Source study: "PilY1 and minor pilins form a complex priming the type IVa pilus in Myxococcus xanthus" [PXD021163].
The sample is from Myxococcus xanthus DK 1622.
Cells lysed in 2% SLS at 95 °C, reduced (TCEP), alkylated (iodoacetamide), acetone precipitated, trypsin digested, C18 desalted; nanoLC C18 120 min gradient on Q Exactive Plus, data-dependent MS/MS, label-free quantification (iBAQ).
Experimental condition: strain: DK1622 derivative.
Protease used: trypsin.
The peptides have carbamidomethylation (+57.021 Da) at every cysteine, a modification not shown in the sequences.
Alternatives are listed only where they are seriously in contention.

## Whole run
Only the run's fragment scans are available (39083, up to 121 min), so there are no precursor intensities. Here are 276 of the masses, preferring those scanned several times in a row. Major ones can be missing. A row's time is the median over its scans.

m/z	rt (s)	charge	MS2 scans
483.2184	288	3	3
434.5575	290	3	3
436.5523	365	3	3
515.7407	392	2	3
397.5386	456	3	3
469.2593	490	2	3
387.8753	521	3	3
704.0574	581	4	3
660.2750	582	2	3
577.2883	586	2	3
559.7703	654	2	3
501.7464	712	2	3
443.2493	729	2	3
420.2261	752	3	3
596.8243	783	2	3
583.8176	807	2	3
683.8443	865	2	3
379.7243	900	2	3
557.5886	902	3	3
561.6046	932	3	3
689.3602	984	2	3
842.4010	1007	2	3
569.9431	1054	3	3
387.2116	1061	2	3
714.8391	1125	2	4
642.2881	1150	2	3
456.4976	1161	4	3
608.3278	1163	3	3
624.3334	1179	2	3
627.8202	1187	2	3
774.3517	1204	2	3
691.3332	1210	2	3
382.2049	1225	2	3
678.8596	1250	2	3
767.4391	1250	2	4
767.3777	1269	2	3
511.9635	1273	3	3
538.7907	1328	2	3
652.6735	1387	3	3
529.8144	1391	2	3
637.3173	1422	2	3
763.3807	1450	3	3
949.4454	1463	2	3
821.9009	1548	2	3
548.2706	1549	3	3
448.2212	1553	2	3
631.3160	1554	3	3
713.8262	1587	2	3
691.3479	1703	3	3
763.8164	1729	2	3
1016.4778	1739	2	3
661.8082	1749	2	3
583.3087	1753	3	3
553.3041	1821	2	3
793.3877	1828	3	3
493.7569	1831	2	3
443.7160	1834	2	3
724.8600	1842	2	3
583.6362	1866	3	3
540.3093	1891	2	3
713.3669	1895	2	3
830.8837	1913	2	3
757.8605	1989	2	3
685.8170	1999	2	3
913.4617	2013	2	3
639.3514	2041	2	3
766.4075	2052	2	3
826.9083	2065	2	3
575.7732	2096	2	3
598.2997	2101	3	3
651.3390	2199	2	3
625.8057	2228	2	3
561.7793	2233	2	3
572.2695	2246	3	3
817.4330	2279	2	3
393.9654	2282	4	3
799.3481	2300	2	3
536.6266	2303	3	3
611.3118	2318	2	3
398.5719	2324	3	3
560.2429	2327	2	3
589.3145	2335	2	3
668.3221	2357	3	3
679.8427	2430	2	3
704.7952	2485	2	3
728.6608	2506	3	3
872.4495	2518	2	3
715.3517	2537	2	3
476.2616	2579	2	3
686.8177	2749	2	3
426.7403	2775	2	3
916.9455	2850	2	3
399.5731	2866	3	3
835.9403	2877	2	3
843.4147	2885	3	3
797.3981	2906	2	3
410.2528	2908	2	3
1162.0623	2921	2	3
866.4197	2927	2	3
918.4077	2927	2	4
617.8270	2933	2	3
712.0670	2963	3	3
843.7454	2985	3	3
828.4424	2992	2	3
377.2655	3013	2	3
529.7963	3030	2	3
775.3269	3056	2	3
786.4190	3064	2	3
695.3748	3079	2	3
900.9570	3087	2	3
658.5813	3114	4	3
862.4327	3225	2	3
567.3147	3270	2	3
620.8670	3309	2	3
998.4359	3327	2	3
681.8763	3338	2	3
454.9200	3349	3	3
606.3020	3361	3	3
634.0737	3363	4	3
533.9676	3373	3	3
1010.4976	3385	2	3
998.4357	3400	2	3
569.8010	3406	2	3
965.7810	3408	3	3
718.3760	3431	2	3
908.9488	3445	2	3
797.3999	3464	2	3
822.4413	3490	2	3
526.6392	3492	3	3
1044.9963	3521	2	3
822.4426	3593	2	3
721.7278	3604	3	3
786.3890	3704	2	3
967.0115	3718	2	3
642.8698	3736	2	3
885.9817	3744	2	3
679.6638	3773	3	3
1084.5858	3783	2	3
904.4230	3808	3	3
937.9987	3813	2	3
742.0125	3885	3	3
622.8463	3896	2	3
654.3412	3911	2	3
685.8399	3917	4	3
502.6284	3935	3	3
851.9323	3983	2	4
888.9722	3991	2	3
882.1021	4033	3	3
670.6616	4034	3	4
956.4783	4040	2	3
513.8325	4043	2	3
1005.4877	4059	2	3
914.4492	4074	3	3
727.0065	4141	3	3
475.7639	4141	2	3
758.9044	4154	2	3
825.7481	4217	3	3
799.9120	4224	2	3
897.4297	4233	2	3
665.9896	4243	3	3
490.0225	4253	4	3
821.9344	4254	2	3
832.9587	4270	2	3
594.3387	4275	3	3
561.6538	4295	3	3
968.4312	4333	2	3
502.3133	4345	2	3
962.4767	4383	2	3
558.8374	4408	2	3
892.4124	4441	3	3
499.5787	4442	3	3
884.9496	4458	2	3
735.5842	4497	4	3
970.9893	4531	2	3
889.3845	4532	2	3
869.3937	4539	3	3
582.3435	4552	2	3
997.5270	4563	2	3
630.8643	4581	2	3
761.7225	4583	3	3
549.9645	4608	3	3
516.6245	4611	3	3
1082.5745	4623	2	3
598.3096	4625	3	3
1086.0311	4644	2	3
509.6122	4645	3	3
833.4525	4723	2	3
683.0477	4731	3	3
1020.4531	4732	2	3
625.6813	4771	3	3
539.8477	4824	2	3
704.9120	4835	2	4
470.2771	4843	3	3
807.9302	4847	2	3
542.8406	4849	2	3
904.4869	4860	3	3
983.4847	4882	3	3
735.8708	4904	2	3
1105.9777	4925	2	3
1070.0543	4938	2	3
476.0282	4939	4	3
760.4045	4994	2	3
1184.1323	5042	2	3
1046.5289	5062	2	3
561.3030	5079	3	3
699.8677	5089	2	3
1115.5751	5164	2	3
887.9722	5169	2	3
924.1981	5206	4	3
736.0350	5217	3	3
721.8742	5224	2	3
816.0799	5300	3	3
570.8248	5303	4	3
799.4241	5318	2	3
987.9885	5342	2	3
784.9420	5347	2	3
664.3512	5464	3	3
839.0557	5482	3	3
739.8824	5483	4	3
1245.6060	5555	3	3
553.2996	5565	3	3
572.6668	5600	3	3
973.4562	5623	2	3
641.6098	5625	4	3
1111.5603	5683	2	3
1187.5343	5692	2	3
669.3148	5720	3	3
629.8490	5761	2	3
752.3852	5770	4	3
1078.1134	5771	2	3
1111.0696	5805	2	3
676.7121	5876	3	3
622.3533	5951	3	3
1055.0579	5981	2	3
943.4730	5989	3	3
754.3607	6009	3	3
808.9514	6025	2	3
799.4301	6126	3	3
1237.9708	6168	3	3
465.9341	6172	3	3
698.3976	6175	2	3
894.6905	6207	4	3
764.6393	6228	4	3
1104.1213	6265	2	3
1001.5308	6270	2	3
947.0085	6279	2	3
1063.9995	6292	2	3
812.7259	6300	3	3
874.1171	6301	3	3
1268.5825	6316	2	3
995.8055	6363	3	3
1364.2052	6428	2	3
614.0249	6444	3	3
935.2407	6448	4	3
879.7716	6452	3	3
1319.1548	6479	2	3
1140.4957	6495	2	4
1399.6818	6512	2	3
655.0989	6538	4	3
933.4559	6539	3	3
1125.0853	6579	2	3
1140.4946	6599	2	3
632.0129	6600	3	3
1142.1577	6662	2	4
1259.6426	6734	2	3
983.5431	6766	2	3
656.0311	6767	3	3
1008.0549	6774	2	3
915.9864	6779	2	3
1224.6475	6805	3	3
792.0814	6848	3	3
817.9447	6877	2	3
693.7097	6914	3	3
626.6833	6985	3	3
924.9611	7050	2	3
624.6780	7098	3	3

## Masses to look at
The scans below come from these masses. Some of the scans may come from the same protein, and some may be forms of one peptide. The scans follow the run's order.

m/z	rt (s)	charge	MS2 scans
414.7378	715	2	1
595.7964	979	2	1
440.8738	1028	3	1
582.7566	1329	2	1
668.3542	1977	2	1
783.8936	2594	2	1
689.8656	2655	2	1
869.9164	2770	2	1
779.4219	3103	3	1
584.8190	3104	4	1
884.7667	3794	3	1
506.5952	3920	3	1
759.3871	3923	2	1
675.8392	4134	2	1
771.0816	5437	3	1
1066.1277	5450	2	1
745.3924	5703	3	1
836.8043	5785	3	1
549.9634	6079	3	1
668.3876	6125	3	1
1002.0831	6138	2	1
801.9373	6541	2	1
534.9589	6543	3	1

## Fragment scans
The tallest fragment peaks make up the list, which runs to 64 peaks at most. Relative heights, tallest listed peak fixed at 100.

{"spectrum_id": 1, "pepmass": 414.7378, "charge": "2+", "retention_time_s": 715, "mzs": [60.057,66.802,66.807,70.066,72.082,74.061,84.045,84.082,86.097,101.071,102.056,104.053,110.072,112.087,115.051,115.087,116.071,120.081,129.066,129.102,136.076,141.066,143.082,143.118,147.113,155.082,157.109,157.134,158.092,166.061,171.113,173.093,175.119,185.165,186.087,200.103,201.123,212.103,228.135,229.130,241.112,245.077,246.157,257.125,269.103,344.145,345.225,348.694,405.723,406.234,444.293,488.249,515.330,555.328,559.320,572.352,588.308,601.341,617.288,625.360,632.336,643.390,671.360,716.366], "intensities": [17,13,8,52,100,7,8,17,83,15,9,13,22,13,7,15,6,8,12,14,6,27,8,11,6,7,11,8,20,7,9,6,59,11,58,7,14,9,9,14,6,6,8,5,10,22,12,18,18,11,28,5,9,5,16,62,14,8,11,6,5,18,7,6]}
Candidate: GGAAGAVVAR
Chance of being right: 99%
Peak identities: 72.082 immonium V, 572.352 y6, 175.119 y1, 186.087 b3, 444.293 y4, 158.092 a3, 643.390 y7, 229.130 y2-NH3, 112.087 immonium R-NH3, 345.225 y3, 157.109 y1-H2O, 515.330 y5, 228.135 internal GAV, 246.157 y2, 115.051 b2, 200.103 internal GAA, 257.125 b4, 555.328 y6-NH3

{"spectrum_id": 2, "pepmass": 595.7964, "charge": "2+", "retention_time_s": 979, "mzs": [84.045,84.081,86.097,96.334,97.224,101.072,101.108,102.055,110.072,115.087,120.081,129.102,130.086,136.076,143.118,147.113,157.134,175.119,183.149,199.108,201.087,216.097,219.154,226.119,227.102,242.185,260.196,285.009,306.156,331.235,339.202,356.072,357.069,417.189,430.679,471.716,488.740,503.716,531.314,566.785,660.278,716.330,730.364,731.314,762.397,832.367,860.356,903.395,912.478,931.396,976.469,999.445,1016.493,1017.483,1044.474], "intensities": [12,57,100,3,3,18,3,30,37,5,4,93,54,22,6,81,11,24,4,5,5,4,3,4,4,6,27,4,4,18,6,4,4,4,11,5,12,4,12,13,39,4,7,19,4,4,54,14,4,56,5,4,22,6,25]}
Candidate: RMEAGDAEALK
Chance of being right: 99%
Peak identities: 86.097 immonium L/I, 129.102 y1-H2O, 147.113 y1, 84.081 immonium K-NH3, 931.396 b9, 860.356 b8, 130.086 y1-NH3, 660.278 b6, 102.055 immonium E, 260.196 y2, 1044.474 b10, 731.314 b7, 331.235 y3, 903.395 a9, 84.045 immonium E-H2O, 531.314 y5, 430.679 b8 2+, 242.185 y2-H2O, 201.087 internal EA, 832.367 a8, 417.189 b3, 101.108 immonium K

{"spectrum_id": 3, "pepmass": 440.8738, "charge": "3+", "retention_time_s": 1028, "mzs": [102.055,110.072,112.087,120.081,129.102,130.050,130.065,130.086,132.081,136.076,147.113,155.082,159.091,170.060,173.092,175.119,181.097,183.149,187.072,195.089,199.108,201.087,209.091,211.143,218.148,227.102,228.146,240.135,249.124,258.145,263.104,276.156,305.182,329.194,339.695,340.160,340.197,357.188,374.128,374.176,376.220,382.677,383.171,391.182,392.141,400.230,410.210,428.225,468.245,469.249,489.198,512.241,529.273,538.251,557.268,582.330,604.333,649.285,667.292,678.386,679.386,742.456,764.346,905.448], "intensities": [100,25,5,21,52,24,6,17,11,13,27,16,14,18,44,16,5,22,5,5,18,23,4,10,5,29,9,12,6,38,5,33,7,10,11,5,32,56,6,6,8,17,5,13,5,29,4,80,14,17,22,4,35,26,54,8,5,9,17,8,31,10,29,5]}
Candidate: RAEAEPEFDEK
Chance of being right: 99%
Peak identities: 102.055 immonium E, 428.225 b4, 357.188 b3, 557.268 b5, 129.102 y1-H2O, 258.145 y2-H2O, 529.273 a5, 276.156 y2, 400.230 a4, 764.346 y6, 147.113 y1, 538.251 y4, 489.198 internal PEFD, 120.081 immonium F, 382.677 y6 2+, 130.086 y1-NH3, 667.292 y5, 391.182 y3, 329.194 a3, 228.146 b2, 649.285 y5-H2O, 112.087 immonium R-NH3, 340.160 b3-NH3, 410.210 b4-H2O

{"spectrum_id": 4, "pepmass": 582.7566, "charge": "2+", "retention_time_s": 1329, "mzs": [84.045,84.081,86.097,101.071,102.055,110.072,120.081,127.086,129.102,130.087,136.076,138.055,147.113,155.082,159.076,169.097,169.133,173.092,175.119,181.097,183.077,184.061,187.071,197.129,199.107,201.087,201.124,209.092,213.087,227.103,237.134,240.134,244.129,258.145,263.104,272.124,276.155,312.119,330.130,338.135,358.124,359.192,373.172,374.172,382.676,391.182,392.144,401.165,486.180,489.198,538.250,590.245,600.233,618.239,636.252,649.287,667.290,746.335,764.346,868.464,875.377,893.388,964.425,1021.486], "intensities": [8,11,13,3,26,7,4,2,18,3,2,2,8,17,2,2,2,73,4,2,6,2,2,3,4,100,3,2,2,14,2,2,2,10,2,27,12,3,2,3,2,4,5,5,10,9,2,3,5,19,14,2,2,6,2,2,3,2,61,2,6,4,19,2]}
Against scan 3, the neutral mass is about 156.10 Da lighter. Shared peaks include that scan's y1, y2, y3, y4, y5, y6 and y6 2+. Moved by the same mass: scan 3's b3 to 201.087 (b2 here), b4 to 272.124 (b3 here), b5 to 401.165 (b4 here).
Candidate: AEAEPEFDEK
Chance of being right: 99%
Peak identities: 201.087 b2, 173.092 a2, 764.346 y6, 272.124 b3, 102.055 immonium E, 489.198 internal PEFD, 964.425 y8, 129.102 y1-H2O, 227.103 internal EP, 538.250 y4, 276.155 y2, 84.081 immonium K-NH3, 382.676 y6 2+, 258.145 y2-H2O, 391.182 y3, 147.113 y1, 84.045 immonium E-H2O, 618.239 internal PEFDE, 183.077 b2-H2O, 875.377 y7-H2O, 374.172 internal PEF, 373.172 y3-H2O, 893.388 y7, 199.107 internal EP-CO, 120.081 immonium F, 130.087 y1-NH3, 667.290 y5, 401.165 b4, 312.119 internal EAE-H2O, 746.335 y6-H2O, 330.130 internal EAE, 263.104 internal FD, 244.129 a3, 392.144 internal EFD, 209.092 internal EP-H2O, 649.287 y5-H2O

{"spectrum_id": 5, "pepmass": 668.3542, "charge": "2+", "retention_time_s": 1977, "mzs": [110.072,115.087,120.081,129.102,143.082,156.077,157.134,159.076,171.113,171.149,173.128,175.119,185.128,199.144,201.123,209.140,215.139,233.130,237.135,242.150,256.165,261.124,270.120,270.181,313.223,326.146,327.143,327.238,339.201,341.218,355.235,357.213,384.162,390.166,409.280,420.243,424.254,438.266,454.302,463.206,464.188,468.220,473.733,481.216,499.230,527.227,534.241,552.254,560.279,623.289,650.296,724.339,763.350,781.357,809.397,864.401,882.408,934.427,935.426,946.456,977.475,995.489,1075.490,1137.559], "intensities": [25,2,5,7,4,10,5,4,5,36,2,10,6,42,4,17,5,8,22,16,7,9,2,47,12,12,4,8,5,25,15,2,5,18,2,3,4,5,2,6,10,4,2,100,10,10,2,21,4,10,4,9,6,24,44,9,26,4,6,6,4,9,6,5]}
Candidate: VVAALTGTAAPGGNH
Chance of being right: 99%
Peak identities: 481.216 y5, 270.181 b3, 199.144 b2, 171.149 a2, 882.408 y10, 341.218 b4, 110.072 immonium H, 781.357 y9, 552.254 y6, 242.150 internal VAA, 355.235 internal VAAL, 326.146 internal PGGN, 313.223 a4, 623.289 y7, 156.077 y1, 464.188 y5-NH3, 995.489 y11, 724.339 y8, 864.401 y10-H2O, 256.165 internal AAL, 185.128 internal AL, 763.350 y9-H2O, 157.134 internal AL-CO, 215.139 internal LT, 171.113 internal VA, 1137.559 y13, 384.162 y4, 159.076 internal TG, 327.143 y3, 143.082 internal AA, 977.475 y11-H2O, 560.279 y13-H2O 2+, 357.213 internal AALT, 270.120 y2, 454.302 b5, 115.087 internal AA-CO

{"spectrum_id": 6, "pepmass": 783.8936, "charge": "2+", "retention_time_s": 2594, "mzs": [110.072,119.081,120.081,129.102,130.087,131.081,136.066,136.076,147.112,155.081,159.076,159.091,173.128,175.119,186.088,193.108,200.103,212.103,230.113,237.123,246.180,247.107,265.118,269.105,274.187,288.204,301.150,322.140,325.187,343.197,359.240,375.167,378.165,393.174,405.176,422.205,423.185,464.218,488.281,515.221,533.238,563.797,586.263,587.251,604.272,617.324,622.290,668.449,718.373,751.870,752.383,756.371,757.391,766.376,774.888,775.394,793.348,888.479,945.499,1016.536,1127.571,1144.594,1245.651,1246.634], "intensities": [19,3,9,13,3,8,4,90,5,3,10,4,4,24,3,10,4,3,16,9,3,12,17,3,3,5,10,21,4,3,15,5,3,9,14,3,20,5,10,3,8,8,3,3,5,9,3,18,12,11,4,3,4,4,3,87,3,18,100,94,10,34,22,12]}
Candidate: SAYTQAGLGTEEALR
Chance of being right: 99%
Peak identities: 945.499 y9, 1016.536 y10, 136.076 immonium Y, 775.394 y7, 1144.594 y11, 175.119 y1, 1245.651 y12, 322.140 b3, 423.185 b4, 888.479 y8, 265.118 internal YT, 230.113 internal TQ, 359.240 y3, 405.176 b4-H2O, 718.373 y6, 247.107 internal YT-H2O, 159.076 b2, 488.281 y4, 301.150 internal TQA, 1127.571 y11-NH3, 617.324 y5, 237.123 internal YT-CO, 393.174 internal YTQ, 533.238 b5-H2O, 131.081 a2, 563.797 y11-H2O 2+, 375.167 internal YTQ-H2O, 604.272 b6-H2O, 288.204 y2, 200.103 internal QA, 757.391 y7-H2O, 212.103 internal TQ-H2O, 774.888 precursor-H2O 2+

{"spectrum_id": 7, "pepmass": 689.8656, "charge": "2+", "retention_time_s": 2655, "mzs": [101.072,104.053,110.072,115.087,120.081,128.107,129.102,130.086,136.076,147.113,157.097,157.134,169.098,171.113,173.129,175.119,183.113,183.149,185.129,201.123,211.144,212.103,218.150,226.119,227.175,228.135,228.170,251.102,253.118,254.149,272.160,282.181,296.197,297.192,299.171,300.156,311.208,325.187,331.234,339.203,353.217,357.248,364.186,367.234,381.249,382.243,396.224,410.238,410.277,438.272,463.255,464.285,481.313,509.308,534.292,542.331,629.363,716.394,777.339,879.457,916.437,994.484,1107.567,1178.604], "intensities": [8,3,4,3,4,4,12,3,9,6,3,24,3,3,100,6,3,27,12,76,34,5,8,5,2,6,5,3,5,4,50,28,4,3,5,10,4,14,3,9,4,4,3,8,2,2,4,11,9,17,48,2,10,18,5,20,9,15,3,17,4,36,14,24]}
Candidate: TVAIDYSSPNIAK
Chance of being right: 99%
Peak identities: 173.129 a2, 201.123 b2, 272.160 b3, 994.484 y9, 157.134 internal AI-CO, 1178.604 y11, 542.331 y5, 879.457 y8, 716.394 y7, 325.187 internal PNI, 1107.567 y10, 129.102 y1-H2O, 185.129 internal AI, 300.156 internal AID, 629.363 y6, 136.076 immonium Y, 367.234 b4-H2O, 218.150 y2, 147.113 y1, 228.135 internal NI, 212.103 internal PN, 299.171 internal NIA, 396.224 internal PNIA, 916.437 b9-H2O, 254.149 b3-H2O, 130.086 y1-NH3, 251.102 internal YS, 331.234 y3, 171.113 internal VA, 183.113 b2-H2O

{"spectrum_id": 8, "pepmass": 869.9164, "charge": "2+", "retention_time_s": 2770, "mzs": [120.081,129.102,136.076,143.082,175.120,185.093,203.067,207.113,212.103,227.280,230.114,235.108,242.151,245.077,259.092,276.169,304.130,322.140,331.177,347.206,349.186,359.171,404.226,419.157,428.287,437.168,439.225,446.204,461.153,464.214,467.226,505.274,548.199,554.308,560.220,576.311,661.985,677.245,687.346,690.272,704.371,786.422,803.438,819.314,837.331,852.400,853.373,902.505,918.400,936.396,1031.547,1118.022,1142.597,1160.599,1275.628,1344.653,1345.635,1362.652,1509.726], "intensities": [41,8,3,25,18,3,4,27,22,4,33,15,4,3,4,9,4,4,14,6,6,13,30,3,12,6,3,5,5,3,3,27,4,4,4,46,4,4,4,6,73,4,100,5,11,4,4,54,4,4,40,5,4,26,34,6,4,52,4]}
Candidate: AASFSDEEVVQATGATR
Chance of being right: 99%
Peak identities: 803.438 y8, 704.371 y7, 902.505 y9, 1362.652 y13, 576.311 y6, 120.081 immonium F, 1031.547 y10, 1275.628 y12, 230.114 b3, 404.226 y4, 207.113 internal SF-CO, 505.274 y5, 1160.599 y11, 143.082 b2, 212.103 b3-H2O, 175.120 y1, 235.108 internal SF, 359.171 b4-H2O, 837.331 b8, 276.169 y2, 437.168 internal SFSD, 1344.653 y13-H2O, 347.206 y3, 690.272 b7-H2O, 819.314 b8-H2O, 461.153 internal SDEE, 446.204 b5-H2O, 936.396 b9, 1509.726 y14, 304.130 internal SFS-H2O, 203.067 internal SD, 322.140 internal SFS, 1345.635 y13-NH3, 259.092 internal EE, 687.346 y7-NH3, 245.077 internal DE, 464.214 b5

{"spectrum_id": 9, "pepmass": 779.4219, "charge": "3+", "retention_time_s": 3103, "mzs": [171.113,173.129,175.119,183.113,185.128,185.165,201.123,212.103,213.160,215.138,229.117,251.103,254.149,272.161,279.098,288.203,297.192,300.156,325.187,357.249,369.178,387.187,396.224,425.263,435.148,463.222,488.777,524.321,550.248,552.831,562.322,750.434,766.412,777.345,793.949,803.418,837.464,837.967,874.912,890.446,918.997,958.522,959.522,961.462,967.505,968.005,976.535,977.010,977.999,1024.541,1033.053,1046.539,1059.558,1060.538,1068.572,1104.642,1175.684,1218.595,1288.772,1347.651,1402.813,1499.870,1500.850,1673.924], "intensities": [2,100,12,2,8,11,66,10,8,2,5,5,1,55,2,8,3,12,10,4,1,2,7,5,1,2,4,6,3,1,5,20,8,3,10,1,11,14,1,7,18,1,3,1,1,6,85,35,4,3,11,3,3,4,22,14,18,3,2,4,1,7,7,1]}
Against scan 7, the neutral mass is about 957.53 Da heavier. Recurring here: that scan's b2 and b3. Moved by the same mass: that scan's y1 to 1104.642 (y9 here), y2 to 1175.684 (y10 here), y3 to 1288.772 (y11 here), y5 to 1499.870 (y13 here), y7 to 1673.924 (y15 here).
Candidate: TVAIDYSSPNIAKPIGFHHIR
Chance of being right: 98%
Peak identities: 173.129 a2, 201.123 b2, 272.161 b3, 1068.572 y19 2+, 750.434 y13 2+, 1175.684 y10, 918.997 y16 2+, 837.967 y15 2+ iso1, 1104.642 y9, 300.156 internal AID, 175.119 y1, 837.464 y15 2+, 1033.053 y18 2+, 212.103 internal PN, 793.949 y14 2+, 325.187 internal PNI, 288.203 y2, 766.412 y6, 185.128 internal AI, 1499.870 y13, 396.224 internal PNIA, 968.005 y17-NH3 2+, 524.321 internal PNIAK, 425.263 y3, 562.322 y4, 229.117 internal ID, 251.103 internal YS, 488.777 y8 2+, 959.522 y8-NH3, 297.192 internal AKP, 1024.541 y18-NH3 2+, 1059.558 y19-H2O 2+, 1288.772 y11, 279.098 internal DY, 183.113 b2-H2O, 463.222 internal AIDY, 171.113 internal VA, 552.831 y9 2+, 254.149 b3-H2O, 967.505 y17-H2O 2+, 1402.813 y12, 1673.924 y15

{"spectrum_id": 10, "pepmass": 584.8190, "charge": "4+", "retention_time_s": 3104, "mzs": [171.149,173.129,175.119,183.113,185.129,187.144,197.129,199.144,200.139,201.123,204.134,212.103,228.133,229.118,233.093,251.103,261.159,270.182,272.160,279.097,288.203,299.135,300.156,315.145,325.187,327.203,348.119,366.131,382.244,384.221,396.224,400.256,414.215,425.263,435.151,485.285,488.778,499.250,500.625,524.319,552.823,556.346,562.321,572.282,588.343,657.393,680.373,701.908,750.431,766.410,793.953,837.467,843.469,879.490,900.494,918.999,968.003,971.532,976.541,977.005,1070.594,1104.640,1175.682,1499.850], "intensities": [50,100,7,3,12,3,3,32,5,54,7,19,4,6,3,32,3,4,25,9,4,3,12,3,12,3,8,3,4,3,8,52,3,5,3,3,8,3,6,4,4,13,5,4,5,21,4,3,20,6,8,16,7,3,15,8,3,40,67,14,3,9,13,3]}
The same neutral mass as scan 9, in a different charge state and at about the same time. The peaks in common include that scan's y9, y9 2+, y10, y13, y13 2+, y14 2+, y15 2+ and y16 2+.
Candidate: TVAIDYSSPNIAKPIGFHHIR
Chance of being right: 99%
Peak identities: 173.129 a2, 976.541 y8, 201.123 b2, 251.103 internal YS, 272.160 b3, 750.431 y13 2+, 212.103 internal PN, 837.467 y15 2+, 1175.682 y10, 300.156 internal AID, 185.129 internal AI, 325.187 internal PNI, 279.097 internal DY, 1104.640 y9, 488.778 y8 2+, 793.953 y14 2+, 396.224 internal PNIA, 918.999 y16 2+, 348.119 internal DYS-H2O, 175.119 y1, 766.410 y6, 500.625 y13 3+, 229.118 internal ID, 588.343 y10 2+, 200.139 internal AK, 562.321 y4, 425.263 y3, 524.319 internal PNIAK, 288.203 y2, 552.823 y9 2+, 228.133 internal NI, 366.131 internal DYS, 233.093 internal YS-H2O, 701.908 y12 2+, 183.113 b2-H2O, 968.003 y17-NH3 2+, 1499.850 y13, 299.135 internal SPN, 879.490 y7
Probable co-eluting peptide: VVAGWTGVPVGK (2+), giving 199.144 b2, 204.134 y2, 270.182 b3, 327.203 b4, 400.256 y4, 556.346 y6, 657.393 y7, 843.469 y8, 900.494 y9, 971.532 y10, 1070.594 y11

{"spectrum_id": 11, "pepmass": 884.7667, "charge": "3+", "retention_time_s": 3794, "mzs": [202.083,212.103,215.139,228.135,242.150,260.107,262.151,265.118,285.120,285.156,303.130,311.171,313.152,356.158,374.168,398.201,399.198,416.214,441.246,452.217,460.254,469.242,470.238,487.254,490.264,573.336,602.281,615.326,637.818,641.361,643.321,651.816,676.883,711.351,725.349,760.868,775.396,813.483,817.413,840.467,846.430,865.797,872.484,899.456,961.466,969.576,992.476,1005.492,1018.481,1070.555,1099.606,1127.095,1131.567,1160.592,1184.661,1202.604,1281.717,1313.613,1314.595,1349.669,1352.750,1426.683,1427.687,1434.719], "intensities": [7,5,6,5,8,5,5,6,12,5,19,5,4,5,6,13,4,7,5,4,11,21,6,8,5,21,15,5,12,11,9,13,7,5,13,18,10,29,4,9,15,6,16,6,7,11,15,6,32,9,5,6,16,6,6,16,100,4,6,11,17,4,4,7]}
Candidate: not identified

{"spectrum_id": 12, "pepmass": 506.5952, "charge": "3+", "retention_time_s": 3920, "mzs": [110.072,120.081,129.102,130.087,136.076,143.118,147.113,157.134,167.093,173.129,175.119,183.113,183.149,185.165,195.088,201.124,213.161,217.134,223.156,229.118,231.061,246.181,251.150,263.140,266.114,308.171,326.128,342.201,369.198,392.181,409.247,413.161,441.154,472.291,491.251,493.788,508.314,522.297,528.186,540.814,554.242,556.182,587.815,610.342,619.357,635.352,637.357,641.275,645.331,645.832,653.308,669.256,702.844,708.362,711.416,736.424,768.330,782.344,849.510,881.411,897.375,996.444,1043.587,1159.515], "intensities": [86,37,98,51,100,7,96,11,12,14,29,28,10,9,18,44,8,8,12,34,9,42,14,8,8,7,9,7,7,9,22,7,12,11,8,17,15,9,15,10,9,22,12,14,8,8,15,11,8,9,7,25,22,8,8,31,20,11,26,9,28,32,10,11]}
Candidate: IDDMGHLVEVYVK
Chance of being right: 99%
Peak identities: 136.076 immonium Y, 129.102 y1-H2O, 147.113 y1, 110.072 immonium H, 130.087 y1-NH3, 201.124 a2, 246.181 y2, 229.118 b2, 736.424 y6, 849.510 y7, 669.256 b6, 702.844 y12 2+, 409.247 y3, 195.088 internal GH, 493.788 y8 2+, 508.314 y4, 637.357 y5, 251.150 internal HL, 167.093 internal GH-CO, 223.156 internal HL-CO, 441.154 internal DMGH, 587.815 y10 2+, 641.275 a6, 782.344 b7, 1043.587 y9, 231.061 internal DD, 185.165 internal LV-CO, 326.128 internal MGH, 522.297 y9 2+, 881.411 b8, 392.181 internal EVY, 645.832 y11 2+ iso1, 491.251 internal VEVY, 213.161 internal LV, 645.331 y11 2+, 263.140 internal VY, 342.201 internal LVE, 308.171 internal GHL

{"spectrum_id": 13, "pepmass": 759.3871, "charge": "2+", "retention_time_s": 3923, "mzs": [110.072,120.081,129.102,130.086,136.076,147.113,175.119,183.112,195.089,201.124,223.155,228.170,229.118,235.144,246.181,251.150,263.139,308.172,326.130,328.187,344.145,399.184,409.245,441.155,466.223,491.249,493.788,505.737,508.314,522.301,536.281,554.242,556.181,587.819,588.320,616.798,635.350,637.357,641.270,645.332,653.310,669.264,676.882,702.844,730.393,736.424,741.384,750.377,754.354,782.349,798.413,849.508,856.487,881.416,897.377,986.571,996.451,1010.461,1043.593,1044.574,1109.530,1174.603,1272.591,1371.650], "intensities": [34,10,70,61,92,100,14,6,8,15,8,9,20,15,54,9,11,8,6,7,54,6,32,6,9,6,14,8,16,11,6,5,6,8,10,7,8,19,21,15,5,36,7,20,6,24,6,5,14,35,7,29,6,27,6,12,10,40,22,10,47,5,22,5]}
The same neutral mass as scan 12, at another charge and at about the same time. Recurring here: that scan's y6, y7, y8 2+, y9, y9 2+, y10 2+, y11 2+ and y12 2+.
Candidate: IDDMGHLVEVYVK
Chance of being right: 99%
Peak identities: 147.113 y1, 136.076 immonium Y, 129.102 y1-H2O, 130.086 y1-NH3, 344.145 b3, 246.181 y2, 1109.530 b10, 1010.461 b9, 669.264 b6, 782.349 b7, 110.072 immonium H, 409.245 y3, 849.508 y7, 881.416 b8, 736.424 y6, 1272.591 b11, 1043.593 y9, 641.270 a6, 229.118 b2, 702.844 y12 2+, 637.357 y5, 508.314 y4, 235.144 internal VY-CO, 201.124 a2, 645.332 y11 2+, 493.788 y8 2+, 754.354 a7, 986.571 y8, 522.301 y9 2+, 263.139 internal VY, 588.320 y10 2+ iso1, 228.170 y2-H2O, 251.150 internal HL, 195.089 internal GH, 587.819 y10 2+, 223.155 internal HL-CO, 308.172 internal GHL, 505.737 b9 2+, 328.187 internal VEV, 326.130 internal MGH, 491.249 internal VEVY, 441.155 internal DMGH, 750.377 precursor-H2O 2+, 1371.650 b12

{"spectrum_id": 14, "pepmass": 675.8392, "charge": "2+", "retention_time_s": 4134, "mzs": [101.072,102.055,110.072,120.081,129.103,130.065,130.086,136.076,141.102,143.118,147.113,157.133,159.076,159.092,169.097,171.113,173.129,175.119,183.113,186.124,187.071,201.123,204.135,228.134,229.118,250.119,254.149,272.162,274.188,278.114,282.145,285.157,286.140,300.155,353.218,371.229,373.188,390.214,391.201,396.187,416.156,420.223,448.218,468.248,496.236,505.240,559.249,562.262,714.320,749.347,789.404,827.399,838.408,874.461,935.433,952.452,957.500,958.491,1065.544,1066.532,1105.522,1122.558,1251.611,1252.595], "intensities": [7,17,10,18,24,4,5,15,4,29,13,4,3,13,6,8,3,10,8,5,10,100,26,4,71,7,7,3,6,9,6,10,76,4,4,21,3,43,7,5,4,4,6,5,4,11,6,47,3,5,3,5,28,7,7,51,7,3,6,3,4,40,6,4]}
Candidate: VEGINYLGDWGK
Chance of being right: 99%
Peak identities: 201.123 a2, 286.140 b3, 229.118 b2, 952.452 y8, 562.262 y5, 390.214 y3, 1122.558 y10, 143.118 internal GI-CO, 838.408 y7, 204.135 y2, 129.103 y1-H2O, 102.055 immonium E, 136.076 immonium Y, 159.092 immonium W, 147.113 y1, 505.240 y4, 285.157 internal GIN, 187.071 internal EG, 278.114 internal NY, 171.113 internal GI, 935.433 y8-NH3, 391.201 internal INY, 250.119 internal NY-CO, 1065.544 y9, 1251.611 y11, 282.145 internal EGI-H2O, 448.218 internal GINY, 130.086 y1-NH3, 186.124 y2-H2O, 496.236 b5-NH3, 228.134 internal IN, 1105.522 y10-NH3, 416.156 internal GDWG, 300.155 internal EGI, 159.076 internal EG-CO, 373.188 y3-NH3

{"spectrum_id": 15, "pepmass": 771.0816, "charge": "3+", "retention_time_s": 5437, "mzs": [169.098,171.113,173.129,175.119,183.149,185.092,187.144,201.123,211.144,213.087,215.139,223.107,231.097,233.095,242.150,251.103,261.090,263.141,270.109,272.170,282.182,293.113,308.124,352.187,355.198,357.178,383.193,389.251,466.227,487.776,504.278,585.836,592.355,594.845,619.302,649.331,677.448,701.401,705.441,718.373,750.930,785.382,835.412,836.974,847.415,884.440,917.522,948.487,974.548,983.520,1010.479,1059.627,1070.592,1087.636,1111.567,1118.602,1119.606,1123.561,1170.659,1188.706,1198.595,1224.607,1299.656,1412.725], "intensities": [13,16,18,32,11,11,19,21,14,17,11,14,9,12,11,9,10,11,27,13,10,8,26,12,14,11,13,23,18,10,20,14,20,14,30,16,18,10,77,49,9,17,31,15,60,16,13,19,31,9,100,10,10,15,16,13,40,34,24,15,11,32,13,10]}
Candidate: GRPLPALPDGLTLYEVDDTLR
Chance of being right: 99%
Peak identities: 1010.479 y8, 705.441 b7, 847.415 y7, 718.373 y6, 1123.561 y9, 1224.607 y10, 175.119 y1, 974.548 b10, 619.302 y5, 270.109 internal PDG, 1170.659 b12-H2O, 389.251 y3, 504.278 y4, 592.355 b6, 187.144 internal LT-CO, 677.448 a7, 213.087 internal PD, 171.113 internal GL, 1087.636 b11, 585.836 b12-H2O 2+, 594.845 b12 2+, 211.144 internal PL, 169.098 internal PA, 1118.602 y20-H2O 2+, 917.522 b9, 383.193 internal LPDG, 215.139 internal LT, 183.149 internal PL-CO, 185.092 internal PD-CO, 1059.627 a11, 282.182 internal LPA, 487.776 b10 2+, 1070.592 b11-NH3, 293.113 internal YE

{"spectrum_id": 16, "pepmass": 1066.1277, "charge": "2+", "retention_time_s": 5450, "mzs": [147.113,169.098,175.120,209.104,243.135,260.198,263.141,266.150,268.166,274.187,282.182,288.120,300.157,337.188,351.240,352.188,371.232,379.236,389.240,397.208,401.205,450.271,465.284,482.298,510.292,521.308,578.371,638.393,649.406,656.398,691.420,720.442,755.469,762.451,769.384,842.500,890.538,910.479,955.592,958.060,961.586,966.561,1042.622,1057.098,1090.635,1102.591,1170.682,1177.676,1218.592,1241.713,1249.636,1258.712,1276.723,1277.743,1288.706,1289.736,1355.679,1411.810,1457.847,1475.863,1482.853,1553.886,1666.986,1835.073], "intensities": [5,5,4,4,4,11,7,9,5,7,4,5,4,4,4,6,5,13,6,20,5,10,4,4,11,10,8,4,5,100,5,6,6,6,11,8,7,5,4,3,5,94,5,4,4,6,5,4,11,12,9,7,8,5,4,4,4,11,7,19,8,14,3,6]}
Candidate: KAPPAIAAGLAQSLSVPGLEIK
Chance of being right: 99%
Peak identities: 656.398 y6, 966.561 y20 2+, 397.208 internal PGLE, 1475.863 b16, 1553.886 y16, 379.236 internal PPAI, 1241.713 y12, 1411.810 y14, 510.292 internal PGLEI, 260.198 y2, 521.308 internal PPAIAA, 450.271 internal PPAIA, 266.150 internal APP, 1482.853 y15, 578.371 b6, 842.500 y8, 1457.847 b16-H2O, 890.538 b10, 755.469 y7, 1835.073 y19, 389.240 y3, 720.442 b8, 649.406 b7, 1170.682 y11, 147.113 y1, 961.586 b11, 169.098 internal AP, 371.232 y3-H2O, 268.166 internal PGL, 1042.622 y10, 300.157 internal GLE, 638.393 y6-H2O, 282.182 internal PAI, 465.284 b5, 243.135 internal LE, 955.592 y9, 337.188 internal APPA, 958.060 y20-NH3 2+, 1666.986 y17

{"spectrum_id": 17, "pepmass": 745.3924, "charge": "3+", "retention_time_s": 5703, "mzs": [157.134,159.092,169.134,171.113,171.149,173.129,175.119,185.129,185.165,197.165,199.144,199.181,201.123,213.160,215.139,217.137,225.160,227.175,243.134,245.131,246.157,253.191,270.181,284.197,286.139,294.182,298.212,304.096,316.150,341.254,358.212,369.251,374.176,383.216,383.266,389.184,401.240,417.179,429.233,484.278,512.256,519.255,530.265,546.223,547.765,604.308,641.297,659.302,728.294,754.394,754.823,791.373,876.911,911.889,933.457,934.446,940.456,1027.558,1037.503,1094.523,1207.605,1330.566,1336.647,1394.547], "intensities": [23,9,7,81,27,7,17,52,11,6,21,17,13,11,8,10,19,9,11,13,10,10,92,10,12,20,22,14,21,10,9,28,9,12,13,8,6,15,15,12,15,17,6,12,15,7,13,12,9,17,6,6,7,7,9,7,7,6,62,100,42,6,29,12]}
Candidate: AVVVLGDMLELGPGELEEHAR
Chance of being right: 90%
Peak identities: 1094.523 y10, 270.181 b3, 171.113 b2, 1037.503 y9, 1207.605 y11, 1336.647 y12, 369.251 b4, 171.149 internal VV-CO, 298.212 internal VVV, 199.144 internal VV, 519.255 y9 2+, 754.394 y6, 175.119 y1, 512.256 y4, 547.765 y10 2+, 417.179 internal LGDM, 304.096 internal GDM, 245.131 internal ML, 641.297 y5, 286.139 internal LGD, 383.216 y3, 213.160 internal VL, 185.165 internal VL-CO, 243.134 internal LE, 246.157 y2, 341.254 a4, 217.137 internal ML-CO, 933.457 y17 2+, 374.176 internal MLE, 215.139 internal LE-CO, 604.308 y11 2+, 876.911 y16 2+, 940.456 y8, 1027.558 b10

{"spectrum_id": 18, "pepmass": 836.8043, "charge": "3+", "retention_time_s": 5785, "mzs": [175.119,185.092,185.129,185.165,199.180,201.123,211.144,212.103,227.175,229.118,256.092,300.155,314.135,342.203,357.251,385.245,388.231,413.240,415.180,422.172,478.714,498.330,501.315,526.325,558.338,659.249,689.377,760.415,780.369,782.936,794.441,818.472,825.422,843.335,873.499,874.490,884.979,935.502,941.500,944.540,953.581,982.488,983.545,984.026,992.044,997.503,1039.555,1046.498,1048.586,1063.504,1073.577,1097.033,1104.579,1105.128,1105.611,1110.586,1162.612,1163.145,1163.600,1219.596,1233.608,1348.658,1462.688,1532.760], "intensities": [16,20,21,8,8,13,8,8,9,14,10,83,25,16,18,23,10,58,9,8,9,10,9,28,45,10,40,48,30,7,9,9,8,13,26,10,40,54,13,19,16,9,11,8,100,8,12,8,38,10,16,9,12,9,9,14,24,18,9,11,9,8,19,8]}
Candidate: ALDLILTGRPVSAQEALAMGLVNR
Chance of being right: 99%
Peak identities: 992.044 y19 2+, 300.155 b3, 413.240 b4, 935.502 y18 2+, 760.415 y7, 558.338 y5, 884.979 y17 2+, 689.377 y6, 1048.586 y20 2+, 526.325 b5, 873.499 y8, 385.245 a4, 185.129 b2, 944.540 y9, 342.203 internal LDL, 953.581 b9, 175.119 y1, 1073.577 y10, 229.118 internal LD, 201.123 internal LD-CO, 498.330 a5, 388.231 y3, 1105.128 y21 2+, 227.175 internal LI, 501.315 y4, 199.180 internal LI-CO, 782.936 b15 2+

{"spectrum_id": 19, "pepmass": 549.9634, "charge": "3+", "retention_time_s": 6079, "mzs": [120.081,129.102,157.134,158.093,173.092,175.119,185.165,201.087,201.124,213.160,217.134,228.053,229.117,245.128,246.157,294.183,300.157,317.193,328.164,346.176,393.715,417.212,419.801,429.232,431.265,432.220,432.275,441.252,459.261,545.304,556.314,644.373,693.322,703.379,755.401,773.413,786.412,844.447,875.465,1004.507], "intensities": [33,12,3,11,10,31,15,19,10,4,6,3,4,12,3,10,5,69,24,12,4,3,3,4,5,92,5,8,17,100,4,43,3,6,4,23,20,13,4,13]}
Candidate: FPTLPFTAEVIDAAR
Chance of being right: 99%
Peak identities: 545.304 y5, 432.220 y4, 317.193 y3, 644.373 y6, 120.081 immonium F, 175.119 y1, 328.164 b3-H2O, 773.413 y7, 786.412 b7-H2O, 201.087 internal AE, 459.261 b4, 185.165 internal VI-CO, 844.447 y8, 1004.507 b9, 245.128 b2, 346.176 b3, 158.093 y1-NH3, 173.092 internal TA, 201.124 internal EV-CO, 441.252 b4-H2O, 217.134 a2, 703.379 b6, 431.265 a4, 300.157 internal AEV, 875.465 b8, 213.160 internal VI, 556.314 b5, 229.117 internal EV, 755.401 y7-H2O, 246.157 y2, 417.212 internal PFTA

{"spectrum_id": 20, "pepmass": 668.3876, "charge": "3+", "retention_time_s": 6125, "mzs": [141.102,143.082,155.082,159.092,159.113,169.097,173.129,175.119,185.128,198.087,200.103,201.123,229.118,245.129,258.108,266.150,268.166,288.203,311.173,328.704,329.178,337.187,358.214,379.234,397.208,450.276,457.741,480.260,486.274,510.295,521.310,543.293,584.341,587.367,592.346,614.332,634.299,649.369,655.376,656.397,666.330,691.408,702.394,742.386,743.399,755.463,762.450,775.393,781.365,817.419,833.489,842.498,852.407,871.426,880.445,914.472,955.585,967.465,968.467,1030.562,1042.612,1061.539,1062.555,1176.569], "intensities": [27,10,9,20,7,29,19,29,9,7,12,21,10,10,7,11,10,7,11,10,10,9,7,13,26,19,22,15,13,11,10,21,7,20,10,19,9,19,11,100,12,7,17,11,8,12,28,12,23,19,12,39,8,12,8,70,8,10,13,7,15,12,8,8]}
Compared with scan 16, the neutral mass is about 128.10 Da lighter. The peaks in common include scan 16's y6, y7, y8, y9 and y10. Moved by the same mass: that scan's b5 to 337.187 (b4 here), b6 to 450.276 (b5 here), b7 to 521.310 (b6 here), b8 to 592.346 (b7 here), b10 to 762.450 (b9 here).
Candidate: APPAIAAGLAQSLSVPGLEIK
Chance of being right: 99%
Peak identities: 656.397 y6, 842.498 y8, 169.097 b2, 762.450 b9, 141.102 a2, 397.208 internal PGLE, 450.276 b5, 649.369 b8, 1042.612 y10, 379.234 internal PPAI, 833.489 b10, 755.463 y7, 200.103 internal AAG, 510.295 internal PGLEI, 266.150 b3, 268.166 internal PGL, 521.310 b6, 592.346 b7, 328.704 y6 2+, 337.187 b4, 955.585 y9, 1030.562 b12-H2O
Probable co-eluting peptide: LSQIAAAATDFPDDWLLR (3+), giving 175.119 y1, 201.123 b2, 288.203 y2, 584.341 b6, 587.367 y4, 655.376 b7, 702.394 y5, 817.419 y6, 914.472 y7, 1061.539 y8, 1176.569 y9

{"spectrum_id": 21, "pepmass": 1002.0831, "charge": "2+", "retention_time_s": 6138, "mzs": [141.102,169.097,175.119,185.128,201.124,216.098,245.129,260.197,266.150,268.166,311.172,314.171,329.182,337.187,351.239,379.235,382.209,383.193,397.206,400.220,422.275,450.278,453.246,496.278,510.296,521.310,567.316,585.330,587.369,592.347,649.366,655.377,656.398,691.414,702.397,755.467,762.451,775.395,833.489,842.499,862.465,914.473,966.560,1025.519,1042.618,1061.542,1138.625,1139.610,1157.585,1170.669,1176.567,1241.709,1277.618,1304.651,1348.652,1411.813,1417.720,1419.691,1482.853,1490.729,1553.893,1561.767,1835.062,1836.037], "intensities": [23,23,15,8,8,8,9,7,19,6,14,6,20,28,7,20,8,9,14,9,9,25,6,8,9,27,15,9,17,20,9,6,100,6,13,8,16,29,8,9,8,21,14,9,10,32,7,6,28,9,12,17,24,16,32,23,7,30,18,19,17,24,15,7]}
The same neutral mass as scan 20, at another charge and at about the same time. The peaks in common include scan 20's b7, b8, b9, b10, y6, y7, y8 and y10.
Candidate: APPAIAAGLAQSLSVPGLEIK
Chance of being right: 99%
Peak identities: 656.398 y6, 337.187 b4, 521.310 b6, 169.097 b2, 141.102 a2, 1411.813 y14, 329.182 internal QSL, 592.347 b7, 379.235 internal PPAI, 266.150 b3, 1482.853 y15, 1241.709 y12, 1553.893 y16, 762.451 b9, 1835.062 y19, 966.560 y20 2+, 311.172 internal QSL-H2O, 397.206 internal PGLE, 1042.618 y10, 400.220 internal LAQS, 1170.669 y11, 649.366 b8, 842.499 y8, 510.296 internal PGLEI, 833.489 b10, 185.128 internal AI, 201.124 internal SL, 216.098 internal QS, 755.467 y7, 260.197 y2, 268.166 internal PGL

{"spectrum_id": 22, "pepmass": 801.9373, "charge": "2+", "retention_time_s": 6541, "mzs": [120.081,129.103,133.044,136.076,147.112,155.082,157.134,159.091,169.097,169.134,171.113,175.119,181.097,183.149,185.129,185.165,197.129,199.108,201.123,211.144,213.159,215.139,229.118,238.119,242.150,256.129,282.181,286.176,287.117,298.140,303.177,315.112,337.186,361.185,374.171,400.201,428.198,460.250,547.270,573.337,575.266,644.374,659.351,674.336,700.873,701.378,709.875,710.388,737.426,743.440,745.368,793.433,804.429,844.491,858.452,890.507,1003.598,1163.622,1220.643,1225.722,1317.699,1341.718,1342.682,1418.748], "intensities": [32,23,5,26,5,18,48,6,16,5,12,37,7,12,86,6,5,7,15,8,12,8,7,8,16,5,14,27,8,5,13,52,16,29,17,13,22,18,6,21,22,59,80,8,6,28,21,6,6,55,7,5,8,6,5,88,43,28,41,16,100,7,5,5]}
Candidate: ALTPGCLFVALVGER
Chance of being right: 99%
Peak identities: 1317.699 y12, 890.507 y8, 185.129 b2, 659.351 y12 2+, 644.374 y6, 743.440 y7, 315.112 internal PGC, 157.134 a2, 1003.598 y9, 1220.643 y11, 175.119 y1, 120.081 immonium F, 361.185 y3, 1163.622 y10, 286.176 b3, 428.198 internal PGCL, 575.266 internal PGCLF, 709.875 y13 2+, 573.337 y5, 155.082 internal PG, 460.250 y4, 171.113 internal VA, 213.159 internal LV, 238.119 internal TPG-H2O, 215.139 internal LT, 674.336 internal PGCLFV, 181.097 internal TP-H2O, 199.108 internal TP, 185.165 internal LV-CO, 700.873 y13-H2O 2+, 133.044 immonium C(cam), 197.129 internal LT-H2O, 256.129 internal TPG, 793.433 precursor-NH3 2+, 1418.748 y13

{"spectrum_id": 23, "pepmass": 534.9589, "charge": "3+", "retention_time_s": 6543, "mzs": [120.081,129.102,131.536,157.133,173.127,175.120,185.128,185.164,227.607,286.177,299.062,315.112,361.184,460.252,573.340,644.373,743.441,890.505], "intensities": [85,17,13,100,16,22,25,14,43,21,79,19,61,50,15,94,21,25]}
Same neutral mass as scan 22, at another charge and at about the same time. Shared peaks include scan 22's b3, y1, y3, y4, y5, y6, y7 and y8.
Candidate: ALTPGCLFVALVGER
Chance of being right: 99%
Peak identities: 157.133 a2, 644.373 y6, 120.081 immonium F, 361.184 y3, 460.252 y4, 185.128 b2, 890.505 y8, 175.120 y1, 743.441 y7, 286.177 b3, 315.112 internal PGC, 573.340 y5

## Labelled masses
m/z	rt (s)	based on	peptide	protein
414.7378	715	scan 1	GGAAGAVVAR	murF
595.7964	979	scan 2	RMEAGDAEALK	argS
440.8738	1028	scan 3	RAEAEPEFDEK	argS
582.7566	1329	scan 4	AEAEPEFDEK	argS
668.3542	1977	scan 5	VVAALTGTAAPGGNH	murF
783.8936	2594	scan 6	SAYTQAGLGTEEALR	Enoyl-CoA hydratase/isomerase family protein (Q1DAR0)
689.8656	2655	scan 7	TVAIDYSSPNIAK	argS
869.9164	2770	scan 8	AASFSDEEVVQATGATR	murF
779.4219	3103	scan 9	TVAIDYSSPNIAKPIGFHHIR	argS
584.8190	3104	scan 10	TVAIDYSSPNIAKPIGFHHIR	argS
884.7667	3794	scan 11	unknown	-
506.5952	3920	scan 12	IDDMGHLVEVYVK	argS
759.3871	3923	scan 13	IDDMGHLVEVYVK	argS
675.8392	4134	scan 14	VEGINYLGDWGK	argS
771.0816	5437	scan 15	GRPLPALPDGLTLYEVDDTLR	murF
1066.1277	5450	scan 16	KAPPAIAAGLAQSLSVPGLEIK	argS
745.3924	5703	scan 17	AVVVLGDMLELGPGELEEHAR	murF
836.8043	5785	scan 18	ALDLILTGRPVSAQEALAMGLVNR	Enoyl-CoA hydratase/isomerase family protein (Q1DAR0)
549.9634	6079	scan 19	FPTLPFTAEVIDAAR	argS
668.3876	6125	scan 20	APPAIAAGLAQSLSVPGLEIK	argS
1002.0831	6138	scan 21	APPAIAAGLAQSLSVPGLEIK	argS
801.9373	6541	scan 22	ALTPGCLFVALVGER	murF
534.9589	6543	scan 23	ALTPGCLFVALVGER	murF

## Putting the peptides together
- Scans 1, 5, 8, 15, 17, 22 and 23: 6 peptides of UDP-N-acetylmuramoyl-tripeptide--D-alanyl-D-alanine ligase (murF, Q1D0S6). These scans cover residues 2-18, 36-50, 63-93, 364-384 and 452-466 of its 466 residues.
- Scans 2, 3, 4, 7, 9, 10, 12, 13, 14, 16, 19, 20 and 21: 10 peptides of Arginine--tRNA ligase (argS, Q1D785). These scans cover residues 55-76, 86-100, 117-137, 156-167, 185-197, 201-211 and 218-228 of its 573 residues.
- Scans 6 and 18: 2 peptides of Enoyl-CoA hydratase/isomerase family protein (MXAN_2034, Q1DAR0). These scans cover residues 152-175 and 207-221 of its 253 residues.